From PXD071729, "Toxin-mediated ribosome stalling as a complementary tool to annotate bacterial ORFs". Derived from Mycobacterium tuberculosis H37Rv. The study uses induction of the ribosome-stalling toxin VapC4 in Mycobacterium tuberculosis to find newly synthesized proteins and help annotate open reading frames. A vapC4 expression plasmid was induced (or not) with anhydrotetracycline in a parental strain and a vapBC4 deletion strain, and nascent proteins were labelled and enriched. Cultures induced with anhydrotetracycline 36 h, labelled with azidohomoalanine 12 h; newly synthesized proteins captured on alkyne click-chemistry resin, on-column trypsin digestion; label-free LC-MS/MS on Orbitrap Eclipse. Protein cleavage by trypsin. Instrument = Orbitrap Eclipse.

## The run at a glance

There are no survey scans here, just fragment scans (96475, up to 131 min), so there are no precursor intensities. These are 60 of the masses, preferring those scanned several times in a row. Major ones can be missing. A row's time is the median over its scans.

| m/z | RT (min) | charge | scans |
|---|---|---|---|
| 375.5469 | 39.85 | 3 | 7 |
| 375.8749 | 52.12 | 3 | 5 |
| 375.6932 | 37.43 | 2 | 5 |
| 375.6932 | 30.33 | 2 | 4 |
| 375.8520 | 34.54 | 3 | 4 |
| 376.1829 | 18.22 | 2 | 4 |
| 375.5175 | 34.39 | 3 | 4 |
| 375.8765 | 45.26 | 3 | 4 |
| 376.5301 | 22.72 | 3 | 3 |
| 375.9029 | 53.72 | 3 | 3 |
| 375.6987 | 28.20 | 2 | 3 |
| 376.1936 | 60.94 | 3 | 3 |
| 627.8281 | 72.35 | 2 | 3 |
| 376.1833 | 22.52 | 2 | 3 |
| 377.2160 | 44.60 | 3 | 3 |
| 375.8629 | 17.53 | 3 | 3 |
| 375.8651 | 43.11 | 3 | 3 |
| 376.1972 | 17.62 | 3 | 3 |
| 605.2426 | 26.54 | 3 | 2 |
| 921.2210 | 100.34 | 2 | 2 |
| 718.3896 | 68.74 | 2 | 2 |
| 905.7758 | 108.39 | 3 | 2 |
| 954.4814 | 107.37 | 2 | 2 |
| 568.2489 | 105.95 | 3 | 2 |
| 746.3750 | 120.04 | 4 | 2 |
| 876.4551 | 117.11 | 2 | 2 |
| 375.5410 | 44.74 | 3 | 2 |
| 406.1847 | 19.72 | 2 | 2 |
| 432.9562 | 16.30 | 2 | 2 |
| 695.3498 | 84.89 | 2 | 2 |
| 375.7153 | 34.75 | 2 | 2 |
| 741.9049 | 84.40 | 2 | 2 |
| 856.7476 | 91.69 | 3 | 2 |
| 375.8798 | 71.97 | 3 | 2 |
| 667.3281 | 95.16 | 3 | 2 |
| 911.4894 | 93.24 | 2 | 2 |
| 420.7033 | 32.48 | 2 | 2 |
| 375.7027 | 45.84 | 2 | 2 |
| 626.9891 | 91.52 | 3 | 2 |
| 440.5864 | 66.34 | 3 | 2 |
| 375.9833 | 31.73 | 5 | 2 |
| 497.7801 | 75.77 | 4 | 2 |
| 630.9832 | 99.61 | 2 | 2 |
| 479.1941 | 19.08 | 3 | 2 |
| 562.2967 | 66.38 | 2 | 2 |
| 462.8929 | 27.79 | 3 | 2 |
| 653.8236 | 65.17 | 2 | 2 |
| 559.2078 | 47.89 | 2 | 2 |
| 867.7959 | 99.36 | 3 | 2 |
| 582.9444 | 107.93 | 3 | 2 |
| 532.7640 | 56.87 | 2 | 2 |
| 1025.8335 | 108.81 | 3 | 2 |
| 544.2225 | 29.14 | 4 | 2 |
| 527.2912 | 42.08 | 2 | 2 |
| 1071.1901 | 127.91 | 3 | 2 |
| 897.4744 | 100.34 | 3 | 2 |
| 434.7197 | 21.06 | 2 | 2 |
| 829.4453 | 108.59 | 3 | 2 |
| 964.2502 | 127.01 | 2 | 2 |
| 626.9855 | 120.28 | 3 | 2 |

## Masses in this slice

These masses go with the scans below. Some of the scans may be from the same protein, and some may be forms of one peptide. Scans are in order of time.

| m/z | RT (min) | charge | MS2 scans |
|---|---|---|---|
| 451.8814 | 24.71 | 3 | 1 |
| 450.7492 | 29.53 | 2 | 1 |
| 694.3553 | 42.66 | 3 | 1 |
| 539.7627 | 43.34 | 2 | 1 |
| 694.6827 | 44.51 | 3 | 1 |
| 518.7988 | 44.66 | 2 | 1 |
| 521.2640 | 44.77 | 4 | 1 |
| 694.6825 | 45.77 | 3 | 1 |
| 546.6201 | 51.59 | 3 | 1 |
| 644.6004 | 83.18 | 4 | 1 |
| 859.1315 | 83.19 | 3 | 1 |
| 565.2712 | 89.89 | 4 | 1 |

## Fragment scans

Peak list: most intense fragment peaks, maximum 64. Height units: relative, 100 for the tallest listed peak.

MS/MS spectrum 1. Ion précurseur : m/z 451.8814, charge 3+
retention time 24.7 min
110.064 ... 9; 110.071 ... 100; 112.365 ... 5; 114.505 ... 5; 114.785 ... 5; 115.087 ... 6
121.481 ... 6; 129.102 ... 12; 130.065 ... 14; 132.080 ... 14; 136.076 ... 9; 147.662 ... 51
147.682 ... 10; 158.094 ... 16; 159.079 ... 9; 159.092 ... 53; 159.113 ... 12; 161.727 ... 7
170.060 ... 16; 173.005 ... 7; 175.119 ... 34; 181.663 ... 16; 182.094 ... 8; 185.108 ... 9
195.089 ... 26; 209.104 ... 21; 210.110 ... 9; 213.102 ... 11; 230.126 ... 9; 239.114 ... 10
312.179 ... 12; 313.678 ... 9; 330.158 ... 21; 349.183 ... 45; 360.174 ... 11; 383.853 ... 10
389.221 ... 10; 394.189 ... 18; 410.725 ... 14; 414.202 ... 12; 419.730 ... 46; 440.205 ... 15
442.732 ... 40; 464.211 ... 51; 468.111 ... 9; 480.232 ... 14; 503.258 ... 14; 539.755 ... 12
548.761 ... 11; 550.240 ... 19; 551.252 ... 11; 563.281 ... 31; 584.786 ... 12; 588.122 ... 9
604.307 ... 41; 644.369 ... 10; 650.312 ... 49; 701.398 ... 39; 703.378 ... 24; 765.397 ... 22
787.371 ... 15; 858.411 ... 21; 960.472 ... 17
Annotation:
110.071 imm(H)
158.094 y1-NH3
159.092 imm(W)
175.119 y1
230.126 a2
349.183 y3
394.189 y7²⁺
464.211 y4
480.232 y9²⁺
539.755 y10-H2O²⁺
548.761 y10²⁺
563.281 y5
650.312 y6
787.371 y7
858.411 y8
Top hit: WAHTAHSVDSSR
Confidence: 0.99
Source protein: Pyridoxal phosphate homeostasis protein (Rv2148c, P9WFQ7)

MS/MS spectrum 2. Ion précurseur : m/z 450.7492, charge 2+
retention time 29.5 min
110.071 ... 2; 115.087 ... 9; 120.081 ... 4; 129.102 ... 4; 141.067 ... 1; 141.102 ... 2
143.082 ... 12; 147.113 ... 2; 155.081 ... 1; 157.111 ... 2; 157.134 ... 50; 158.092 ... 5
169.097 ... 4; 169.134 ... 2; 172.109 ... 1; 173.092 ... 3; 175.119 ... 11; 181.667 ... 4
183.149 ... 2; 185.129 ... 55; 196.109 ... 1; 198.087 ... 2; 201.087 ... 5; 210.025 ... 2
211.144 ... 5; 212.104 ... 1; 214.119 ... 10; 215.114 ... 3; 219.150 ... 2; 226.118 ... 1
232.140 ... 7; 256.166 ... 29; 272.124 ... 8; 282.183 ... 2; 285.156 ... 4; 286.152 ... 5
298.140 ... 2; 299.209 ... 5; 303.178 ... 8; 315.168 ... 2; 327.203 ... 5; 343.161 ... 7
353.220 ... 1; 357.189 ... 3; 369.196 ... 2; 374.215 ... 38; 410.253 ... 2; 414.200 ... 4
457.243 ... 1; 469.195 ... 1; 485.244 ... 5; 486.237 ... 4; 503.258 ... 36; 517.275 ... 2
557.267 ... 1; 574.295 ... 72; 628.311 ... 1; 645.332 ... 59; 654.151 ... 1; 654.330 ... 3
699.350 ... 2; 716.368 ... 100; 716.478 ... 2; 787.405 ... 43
Annotation:
115.087 internal AA-CO
143.082 internal AA
157.134 a2
158.092 y1-NH3
173.092 internal AE-CO
175.119 y1
185.129 b2
201.087 internal AE
214.119 internal AAA
215.114 y2-NH3
232.140 y2
256.166 b3
272.124 internal AAE
285.156 internal AAAA
286.152 y3-NH3
299.209 a4
303.178 y3
327.203 b4
343.161 internal AAAE
357.189 y4-NH3
374.215 y4
485.244 y5-H2O
503.258 y5
557.267 y6-NH3
574.295 y6
628.311 y7-NH3
645.332 y7
699.350 y8-NH3
716.368 y8
787.405 y9
Top hit: LAAAAEAAGR
Confidence: 0.99
Source protein: Pyridoxal phosphate homeostasis protein (Rv2148c, P9WFQ7)

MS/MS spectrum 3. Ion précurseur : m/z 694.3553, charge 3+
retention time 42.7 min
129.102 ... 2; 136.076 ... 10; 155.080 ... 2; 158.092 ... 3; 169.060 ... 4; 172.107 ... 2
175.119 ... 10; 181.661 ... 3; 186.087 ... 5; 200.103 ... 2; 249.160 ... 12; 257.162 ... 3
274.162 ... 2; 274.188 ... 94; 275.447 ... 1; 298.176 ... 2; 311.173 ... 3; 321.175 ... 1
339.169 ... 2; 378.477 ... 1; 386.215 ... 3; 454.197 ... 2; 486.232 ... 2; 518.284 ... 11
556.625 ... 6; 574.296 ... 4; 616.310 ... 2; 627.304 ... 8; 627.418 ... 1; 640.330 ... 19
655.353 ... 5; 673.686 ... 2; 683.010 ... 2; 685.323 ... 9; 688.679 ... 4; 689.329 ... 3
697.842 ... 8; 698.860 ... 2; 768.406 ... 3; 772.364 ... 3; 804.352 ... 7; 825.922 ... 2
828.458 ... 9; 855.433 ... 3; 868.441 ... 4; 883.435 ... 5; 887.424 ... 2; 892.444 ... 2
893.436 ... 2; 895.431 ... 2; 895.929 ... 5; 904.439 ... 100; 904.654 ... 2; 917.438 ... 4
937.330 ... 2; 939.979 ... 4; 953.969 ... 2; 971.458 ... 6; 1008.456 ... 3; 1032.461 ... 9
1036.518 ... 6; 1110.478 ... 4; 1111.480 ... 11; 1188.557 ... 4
Annotation:
155.080 internal PG
158.092 a2
169.060 b2-NH3
175.119 y1
186.087 b2
257.162 y2-NH3
274.188 y2
298.176 internal PVT
627.304 b12²⁺
655.353 y13²⁺
688.679 prec-NH3³⁺
768.406 y15-NH3²⁺
772.364 b7
825.922 y16-NH3²⁺
828.458 y8
883.435 y17-NH3²⁺
895.431 b18-H2O²⁺
895.929 b18-NH3²⁺
904.439 b18²⁺
939.979 y18-NH3²⁺
953.969 b19²⁺
Top hit: GQLDDSRPGNGRPVTAADVR
Confidence: 0.90
Source protein: Conserved protein (Rv1732c, P71990)

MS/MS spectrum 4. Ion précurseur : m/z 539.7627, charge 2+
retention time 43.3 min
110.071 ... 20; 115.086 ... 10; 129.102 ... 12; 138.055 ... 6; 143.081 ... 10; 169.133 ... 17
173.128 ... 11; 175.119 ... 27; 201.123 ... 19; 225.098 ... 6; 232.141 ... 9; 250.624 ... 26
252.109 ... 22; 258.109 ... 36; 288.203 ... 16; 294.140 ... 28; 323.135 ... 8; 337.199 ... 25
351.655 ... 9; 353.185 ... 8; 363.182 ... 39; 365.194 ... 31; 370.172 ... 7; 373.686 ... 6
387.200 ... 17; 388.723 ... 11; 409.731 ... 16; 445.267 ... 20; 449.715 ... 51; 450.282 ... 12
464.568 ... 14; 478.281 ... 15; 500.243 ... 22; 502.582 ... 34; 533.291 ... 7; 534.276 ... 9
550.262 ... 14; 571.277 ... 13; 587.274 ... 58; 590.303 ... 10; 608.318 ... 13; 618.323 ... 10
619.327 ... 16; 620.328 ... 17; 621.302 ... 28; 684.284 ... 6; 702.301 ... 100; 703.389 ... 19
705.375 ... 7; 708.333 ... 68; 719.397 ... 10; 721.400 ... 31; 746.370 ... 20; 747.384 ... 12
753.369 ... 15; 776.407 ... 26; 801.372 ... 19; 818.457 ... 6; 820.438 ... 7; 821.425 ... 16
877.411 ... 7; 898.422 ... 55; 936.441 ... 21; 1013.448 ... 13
Annotation:
115.086 a2
143.081 b2
175.119 y1
258.109 b3
353.185 b4-H2O
370.172 y3-NH3
387.200 y3
550.262 y4
621.302 y5
708.333 y6
821.425 y7
936.441 y8
Top hit: AADLSAYPDR
Confidence: 0.99
Source protein: Pyridoxal phosphate homeostasis protein (Rv2148c, P9WFQ7)
Looks chimeric with: IGGHLKDPVDSHMGR [z=3] - y2 232.141, y3 363.182, b4 365.194, b5 478.281, y4 500.243, y5 587.274, y6 702.301, b7 721.400, y7 801.372, b8 818.457, y8 898.422, y9 1013.448

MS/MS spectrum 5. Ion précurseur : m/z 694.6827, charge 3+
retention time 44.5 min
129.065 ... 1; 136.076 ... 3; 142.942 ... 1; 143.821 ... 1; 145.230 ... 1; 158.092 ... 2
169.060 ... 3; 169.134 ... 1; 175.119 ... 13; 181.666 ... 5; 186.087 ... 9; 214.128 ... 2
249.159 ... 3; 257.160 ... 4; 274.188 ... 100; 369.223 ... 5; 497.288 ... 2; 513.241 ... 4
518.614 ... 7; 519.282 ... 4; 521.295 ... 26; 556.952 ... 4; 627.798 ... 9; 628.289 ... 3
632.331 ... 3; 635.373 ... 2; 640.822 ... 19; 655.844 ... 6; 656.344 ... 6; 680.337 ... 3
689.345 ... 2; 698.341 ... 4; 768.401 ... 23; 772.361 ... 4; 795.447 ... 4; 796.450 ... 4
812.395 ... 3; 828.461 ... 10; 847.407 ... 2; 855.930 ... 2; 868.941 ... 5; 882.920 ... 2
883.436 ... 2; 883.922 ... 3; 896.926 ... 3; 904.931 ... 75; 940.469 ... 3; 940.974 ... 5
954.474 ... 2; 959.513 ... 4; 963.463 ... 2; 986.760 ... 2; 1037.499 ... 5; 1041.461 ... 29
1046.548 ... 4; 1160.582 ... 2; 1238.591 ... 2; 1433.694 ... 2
Against scan 3, this peptide measures about 0.98 Da heavier. Shared peaks include that scan's b2, b7, y1, y2 and y8. Moved by the same mass, divided by the ion's charge: that scan's b12²⁺ to 627.798, b18²⁺ to 904.931, b19²⁺ to 954.474, y13²⁺ to 655.844.
Annotation:
158.092 a2
169.060 b2-NH3
175.119 y1
186.087 b2
214.128 internal GR
257.160 y2-NH3
274.188 y2
521.295 y10²⁺
627.798 b12²⁺
632.331 y6
655.844 y13²⁺
656.344 y13²⁺ 13C
768.401 y15-H2O²⁺
772.361 b7
828.461 y8
847.407 b17²⁺
883.436 y17-H2O²⁺
883.922 y17-NH3²⁺
904.931 b18²⁺
940.469 y18-NH3²⁺
940.974 y18-NH3²⁺ 13C
954.474 b19²⁺
1041.461 b10
1433.694 b14-NH3
Top hit: GQLDDSRPGN[Deamidated]GRPVTAADVR
Confidence: 0.90
Source protein: Conserved protein (Rv1732c, P71990)

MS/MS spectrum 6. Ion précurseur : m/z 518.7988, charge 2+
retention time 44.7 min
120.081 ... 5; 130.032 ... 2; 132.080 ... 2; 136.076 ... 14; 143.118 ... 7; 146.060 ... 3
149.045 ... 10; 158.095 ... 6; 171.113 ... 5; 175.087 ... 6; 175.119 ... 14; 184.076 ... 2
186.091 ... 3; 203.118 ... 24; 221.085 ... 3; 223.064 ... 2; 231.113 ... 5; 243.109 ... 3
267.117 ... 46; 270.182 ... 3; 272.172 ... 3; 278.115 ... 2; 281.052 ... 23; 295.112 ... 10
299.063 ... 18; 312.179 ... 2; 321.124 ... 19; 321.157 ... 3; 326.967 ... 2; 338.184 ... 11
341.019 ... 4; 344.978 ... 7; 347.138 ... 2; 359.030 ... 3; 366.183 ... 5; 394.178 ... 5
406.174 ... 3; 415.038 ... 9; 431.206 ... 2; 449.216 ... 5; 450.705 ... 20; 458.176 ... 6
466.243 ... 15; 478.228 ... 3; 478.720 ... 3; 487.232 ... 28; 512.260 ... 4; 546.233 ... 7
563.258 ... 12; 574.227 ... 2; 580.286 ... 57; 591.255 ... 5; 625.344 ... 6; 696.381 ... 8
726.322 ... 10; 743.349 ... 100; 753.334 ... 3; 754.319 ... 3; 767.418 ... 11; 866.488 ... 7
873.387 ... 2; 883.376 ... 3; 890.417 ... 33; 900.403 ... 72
Annotation:
143.118 a2
158.095 y1-NH3
171.113 b2
175.119 y1
270.182 b3
312.179 y2
512.260 y4
625.344 y5
696.381 y6
767.418 y7
866.488 y8
Top hit: AVVAALAEHR
Confidence: 0.90
Source protein: Pyridoxal phosphate homeostasis protein (Rv2148c, P9WFQ7)

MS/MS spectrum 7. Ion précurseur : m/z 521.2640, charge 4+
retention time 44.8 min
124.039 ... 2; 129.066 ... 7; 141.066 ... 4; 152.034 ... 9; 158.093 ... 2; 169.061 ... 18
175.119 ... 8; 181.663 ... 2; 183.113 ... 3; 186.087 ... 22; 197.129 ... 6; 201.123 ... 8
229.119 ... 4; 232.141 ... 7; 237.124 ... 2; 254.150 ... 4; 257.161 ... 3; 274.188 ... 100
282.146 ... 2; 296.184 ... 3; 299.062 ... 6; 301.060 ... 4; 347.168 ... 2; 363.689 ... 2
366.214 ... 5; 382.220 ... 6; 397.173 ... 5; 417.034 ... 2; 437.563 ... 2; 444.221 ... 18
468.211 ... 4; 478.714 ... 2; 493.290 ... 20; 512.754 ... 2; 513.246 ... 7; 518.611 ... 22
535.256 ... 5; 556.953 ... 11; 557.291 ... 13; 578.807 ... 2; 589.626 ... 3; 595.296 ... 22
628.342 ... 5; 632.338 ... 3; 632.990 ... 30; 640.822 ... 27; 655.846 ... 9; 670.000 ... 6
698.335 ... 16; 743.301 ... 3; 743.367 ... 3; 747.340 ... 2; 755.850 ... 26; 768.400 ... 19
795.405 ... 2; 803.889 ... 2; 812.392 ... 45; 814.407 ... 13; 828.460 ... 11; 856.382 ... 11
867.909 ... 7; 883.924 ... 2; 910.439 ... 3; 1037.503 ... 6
Same neutral mass as scan 5, in a different charge state and at about the same time. The peaks in common include scan 5's b2, y1, y2, y6, y8 and y13²⁺.
Annotation:
158.093 a2
169.061 b2-NH3
175.119 y1
183.113 internal VT-H2O
186.087 b2
197.129 internal PV
201.123 internal VT
229.119 internal LD
257.161 y2-NH3
274.188 y2
282.146 b3-NH3
397.173 b4-NH3
437.563 y13³⁺
518.611 y15³⁺
556.953 y16³⁺
557.291 y16³⁺ 13C
578.807 y11²⁺
595.296 y17³⁺
632.338 y6
632.990 y18³⁺
655.846 y13²⁺
768.400 y15-H2O²⁺
828.460 y8
883.924 y17-NH3²⁺
Top hit: GQLDDSRPGN[Deamidated]GRPVTAADVR
Confidence: 0.95
Source protein: Conserved protein (Rv1732c, P71990)

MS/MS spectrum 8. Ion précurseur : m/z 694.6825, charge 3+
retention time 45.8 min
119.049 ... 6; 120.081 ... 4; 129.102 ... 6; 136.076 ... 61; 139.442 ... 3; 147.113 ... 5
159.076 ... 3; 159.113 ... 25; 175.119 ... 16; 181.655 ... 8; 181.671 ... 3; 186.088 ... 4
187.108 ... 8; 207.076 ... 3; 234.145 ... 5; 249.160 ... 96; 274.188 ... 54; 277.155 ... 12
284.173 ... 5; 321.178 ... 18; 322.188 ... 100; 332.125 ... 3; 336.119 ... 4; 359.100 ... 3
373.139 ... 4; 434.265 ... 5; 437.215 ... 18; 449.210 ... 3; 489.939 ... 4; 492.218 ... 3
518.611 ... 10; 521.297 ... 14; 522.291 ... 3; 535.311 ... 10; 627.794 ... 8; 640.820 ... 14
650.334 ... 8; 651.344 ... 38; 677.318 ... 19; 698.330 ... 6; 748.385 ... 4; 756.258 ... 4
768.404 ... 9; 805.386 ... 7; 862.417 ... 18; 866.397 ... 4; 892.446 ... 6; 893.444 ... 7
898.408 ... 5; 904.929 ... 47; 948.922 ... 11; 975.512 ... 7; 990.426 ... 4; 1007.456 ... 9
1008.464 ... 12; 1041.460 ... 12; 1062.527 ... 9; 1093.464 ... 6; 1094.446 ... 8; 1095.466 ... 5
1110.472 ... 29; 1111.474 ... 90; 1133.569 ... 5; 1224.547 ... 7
The same precursor as scan 5. Shared peaks include scan 5's b2, b10, b12²⁺, b18²⁺, y1, y2 and y10²⁺.
Annotation:
175.119 y1
186.088 b2
274.188 y2
521.297 y10²⁺
627.794 b12²⁺
768.404 y15-H2O²⁺
892.446 y17²⁺
904.929 b18²⁺
1041.460 b10
Top hit: GQLDDSRPGN[Deamidated]GRPVTAADVR
Confidence: 0.60
Source protein: Conserved protein (Rv1732c, P71990), if the peptide is right

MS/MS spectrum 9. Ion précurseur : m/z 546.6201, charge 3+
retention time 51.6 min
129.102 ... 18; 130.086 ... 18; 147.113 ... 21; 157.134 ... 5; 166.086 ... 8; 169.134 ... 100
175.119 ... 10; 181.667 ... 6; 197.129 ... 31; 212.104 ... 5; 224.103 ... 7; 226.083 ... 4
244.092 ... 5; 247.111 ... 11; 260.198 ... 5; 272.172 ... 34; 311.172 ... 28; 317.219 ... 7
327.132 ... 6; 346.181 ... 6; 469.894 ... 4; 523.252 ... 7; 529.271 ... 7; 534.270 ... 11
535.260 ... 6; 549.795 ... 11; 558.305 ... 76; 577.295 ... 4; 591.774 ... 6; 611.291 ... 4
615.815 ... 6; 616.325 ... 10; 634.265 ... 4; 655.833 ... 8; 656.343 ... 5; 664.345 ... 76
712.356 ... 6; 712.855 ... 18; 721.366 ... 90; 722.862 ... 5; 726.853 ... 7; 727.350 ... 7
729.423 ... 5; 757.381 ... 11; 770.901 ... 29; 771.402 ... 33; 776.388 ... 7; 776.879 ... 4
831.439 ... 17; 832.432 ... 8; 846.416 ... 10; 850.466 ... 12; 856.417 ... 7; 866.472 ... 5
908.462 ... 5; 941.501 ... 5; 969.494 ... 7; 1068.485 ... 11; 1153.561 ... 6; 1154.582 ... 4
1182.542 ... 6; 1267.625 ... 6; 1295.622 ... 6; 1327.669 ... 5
Annotation:
129.102 y1-H2O
130.086 y1-NH3
147.113 y1
169.134 a2
197.129 b2
212.104 internal NP
244.092 internal DQ
260.198 y2
311.172 b3
317.219 y3
327.132 internal NPD
523.252 b5
534.270 y5
549.795 y10-NH3²⁺
558.305 y10²⁺
615.815 y11²⁺
655.833 y12-NH3²⁺
664.345 y12²⁺
712.356 y13-H2O²⁺
712.855 y13-NH3²⁺
721.366 y13²⁺
770.901 y14²⁺
771.402 y14²⁺ 13C
831.439 y8
Top hit: PVNPDQRPSIGC[Carbamidomethyl]GIK
Confidence: 0.99
Source protein: Conserved protein (Rv1732c, P71990)

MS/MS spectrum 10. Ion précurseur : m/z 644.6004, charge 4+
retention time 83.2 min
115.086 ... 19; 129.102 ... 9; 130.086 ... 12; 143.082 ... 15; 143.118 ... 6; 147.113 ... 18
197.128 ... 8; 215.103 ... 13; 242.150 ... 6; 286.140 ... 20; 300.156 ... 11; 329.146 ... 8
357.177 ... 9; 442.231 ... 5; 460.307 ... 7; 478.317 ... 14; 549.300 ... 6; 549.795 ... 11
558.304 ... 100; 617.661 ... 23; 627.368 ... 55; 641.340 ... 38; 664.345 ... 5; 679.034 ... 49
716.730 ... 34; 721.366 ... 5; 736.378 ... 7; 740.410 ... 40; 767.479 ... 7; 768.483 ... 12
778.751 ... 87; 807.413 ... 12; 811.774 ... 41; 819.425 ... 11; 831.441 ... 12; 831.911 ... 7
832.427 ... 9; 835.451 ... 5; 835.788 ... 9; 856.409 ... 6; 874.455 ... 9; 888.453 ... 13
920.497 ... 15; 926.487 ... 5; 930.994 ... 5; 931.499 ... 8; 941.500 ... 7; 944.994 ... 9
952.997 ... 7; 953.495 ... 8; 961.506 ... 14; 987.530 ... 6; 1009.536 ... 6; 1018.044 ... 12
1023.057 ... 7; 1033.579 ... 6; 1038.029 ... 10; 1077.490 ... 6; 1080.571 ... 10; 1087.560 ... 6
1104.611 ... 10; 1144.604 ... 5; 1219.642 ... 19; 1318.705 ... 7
Against scan 9, the neutral mass is about 937.53 Da heavier. Shared peaks include that scan's y1, y8, y10²⁺, y12²⁺ and y13²⁺.
Annotation:
115.086 a2
129.102 y1-H2O
130.086 y1-NH3
143.082 b2
147.113 y1
197.128 internal PV
215.103 internal VD
242.150 b3
286.140 internal AVD
300.156 internal DAL
357.177 b4
549.300 y10-H2O²⁺
549.795 y10-NH3²⁺
558.304 y10²⁺
617.661 y17³⁺
641.340 y18³⁺
664.345 y12²⁺
679.034 y19³⁺
716.730 y20³⁺
721.366 y13²⁺
740.410 y21³⁺
778.751 y22³⁺
811.774 y23³⁺
819.425 y15²⁺
831.441 y8
835.451 y24³⁺
835.788 y24³⁺ 13C
952.997 y18-NH3²⁺
953.495 y18-NH3²⁺ 13C
961.506 y18²⁺
1009.536 y19-NH3²⁺
1018.044 y19²⁺
Top hit: AAVDALLAGRPVNPDQRPSIGC[Carbamidomethyl]GIK
Confidence: 0.99
Source protein: Conserved protein (Rv1732c, P71990)

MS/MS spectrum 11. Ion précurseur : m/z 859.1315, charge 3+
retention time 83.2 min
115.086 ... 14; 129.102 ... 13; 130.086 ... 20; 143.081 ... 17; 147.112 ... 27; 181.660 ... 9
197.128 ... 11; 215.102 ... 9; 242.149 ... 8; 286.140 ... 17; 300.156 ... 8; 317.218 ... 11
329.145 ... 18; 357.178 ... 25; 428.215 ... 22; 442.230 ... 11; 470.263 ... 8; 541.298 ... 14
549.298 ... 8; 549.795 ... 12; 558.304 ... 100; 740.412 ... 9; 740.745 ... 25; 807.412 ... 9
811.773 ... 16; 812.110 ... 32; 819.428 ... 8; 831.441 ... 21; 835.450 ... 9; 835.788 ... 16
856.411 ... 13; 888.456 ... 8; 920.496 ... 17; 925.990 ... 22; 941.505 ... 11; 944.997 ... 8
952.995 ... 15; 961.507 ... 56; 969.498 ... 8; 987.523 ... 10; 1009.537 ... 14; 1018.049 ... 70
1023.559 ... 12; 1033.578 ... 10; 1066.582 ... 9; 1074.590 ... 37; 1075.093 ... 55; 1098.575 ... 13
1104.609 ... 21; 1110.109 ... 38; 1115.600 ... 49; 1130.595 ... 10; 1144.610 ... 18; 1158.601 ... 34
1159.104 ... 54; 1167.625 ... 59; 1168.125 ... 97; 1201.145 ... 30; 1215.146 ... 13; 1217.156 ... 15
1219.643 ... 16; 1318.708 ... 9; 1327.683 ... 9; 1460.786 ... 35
Same neutral mass as scan 10, in a different charge state and at about the same time. The peaks in common include that scan's y1, y8, y10²⁺, y15²⁺, y18²⁺, y19²⁺, y23³⁺ and y24³⁺.
Annotation:
115.086 a2
129.102 y1-H2O
130.086 y1-NH3
143.081 b2
147.112 y1
197.128 internal PV
215.102 internal VD
242.149 b3
286.140 internal AVD
300.156 internal DAL
317.218 y3
357.178 b4
428.215 b5
541.298 b6
549.298 y10-H2O²⁺
549.795 y10-NH3²⁺
558.304 y10²⁺
811.773 y23³⁺
812.110 y23³⁺ 13C
819.428 y15²⁺
831.441 y8
835.450 y24³⁺
835.788 y24³⁺ 13C
925.990 y17²⁺
952.995 y18-NH3²⁺
961.507 y18²⁺
1009.537 y19-NH3²⁺
1018.049 y19²⁺
1074.590 y20²⁺
1075.093 y20²⁺ 13C
1098.575 y10-NH3
1110.109 y21²⁺
1115.600 y10
1158.601 b23²⁺
1159.104 y22-NH3²⁺
1167.625 y22²⁺
1168.125 y22²⁺ 13C
1215.146 b24²⁺
1217.156 y23²⁺
1327.683 y12
1460.786 b15
Top hit: AAVDALLAGRPVNPDQRPSIGC[Carbamidomethyl]GIK
Confidence: 0.99
Source protein: Conserved protein (Rv1732c, P71990)

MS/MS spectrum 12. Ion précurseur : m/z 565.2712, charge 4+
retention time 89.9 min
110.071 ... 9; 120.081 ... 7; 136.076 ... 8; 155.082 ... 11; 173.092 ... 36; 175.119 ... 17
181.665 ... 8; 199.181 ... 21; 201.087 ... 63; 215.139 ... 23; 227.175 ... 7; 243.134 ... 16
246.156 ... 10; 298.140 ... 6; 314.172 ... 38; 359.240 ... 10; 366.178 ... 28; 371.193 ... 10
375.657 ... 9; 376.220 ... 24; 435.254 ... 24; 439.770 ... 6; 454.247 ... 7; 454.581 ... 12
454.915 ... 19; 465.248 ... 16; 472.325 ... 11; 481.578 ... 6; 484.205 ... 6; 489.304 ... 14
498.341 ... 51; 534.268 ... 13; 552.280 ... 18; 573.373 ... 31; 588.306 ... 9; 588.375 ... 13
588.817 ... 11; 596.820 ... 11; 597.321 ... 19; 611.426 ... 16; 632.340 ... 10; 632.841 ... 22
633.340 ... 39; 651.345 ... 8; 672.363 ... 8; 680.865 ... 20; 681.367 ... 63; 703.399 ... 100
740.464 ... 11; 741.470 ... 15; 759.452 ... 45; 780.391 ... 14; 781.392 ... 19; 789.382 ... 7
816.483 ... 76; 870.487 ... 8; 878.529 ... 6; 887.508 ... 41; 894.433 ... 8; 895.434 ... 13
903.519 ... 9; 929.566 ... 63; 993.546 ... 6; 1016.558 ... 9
Annotation: no ion series assigned
Top hit: unknown

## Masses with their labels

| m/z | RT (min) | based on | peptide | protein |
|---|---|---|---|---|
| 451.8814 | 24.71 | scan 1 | WAHTAHSVDSSR | Rv2148c |
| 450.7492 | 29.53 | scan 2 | LAAAAEAAGR | Rv2148c |
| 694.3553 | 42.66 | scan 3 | GQLDDSRPGNGRPVTAADVR | Conserved protein (P71990) |
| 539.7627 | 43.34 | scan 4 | AADLSAYPDR | Rv2148c |
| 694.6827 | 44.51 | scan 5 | GQLDDSRPGN[Deamidated]GRPVTAADVR | Conserved protein (P71990) |
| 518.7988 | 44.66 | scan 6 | AVVAALAEHR | Rv2148c |
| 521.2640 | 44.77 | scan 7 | GQLDDSRPGN[Deamidated]GRPVTAADVR | Conserved protein (P71990) |
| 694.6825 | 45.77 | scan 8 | GQLDDSRPGN[Deamidated]GRPVTAADVR (uncertain) | Conserved protein (P71990), if the peptide is right |
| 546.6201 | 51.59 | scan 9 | PVNPDQRPSIGC[Carbamidomethyl]GIK | Conserved protein (P71990) |
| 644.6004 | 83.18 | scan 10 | AAVDALLAGRPVNPDQRPSIGC[Carbamidomethyl]GIK | Conserved protein (P71990) |
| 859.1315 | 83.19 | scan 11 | AAVDALLAGRPVNPDQRPSIGC[Carbamidomethyl]GIK | Conserved protein (P71990) |
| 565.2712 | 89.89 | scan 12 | unassigned | - |

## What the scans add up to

- Scans 1, 2, 4 and 6: 4 peptides of Pyridoxal phosphate homeostasis protein (Rv2148c, P9WFQ7). These scans cover residues 2-11, 26-35, 114-125 and 133-142 of its 258 residues.
- Scans 3, 5, 7, 9, 10 and 11: 3 peptides of Conserved protein (Rv1732c, P71990). These scans cover residues 136-180 of its 182 residues. Scan 8 may belong here too.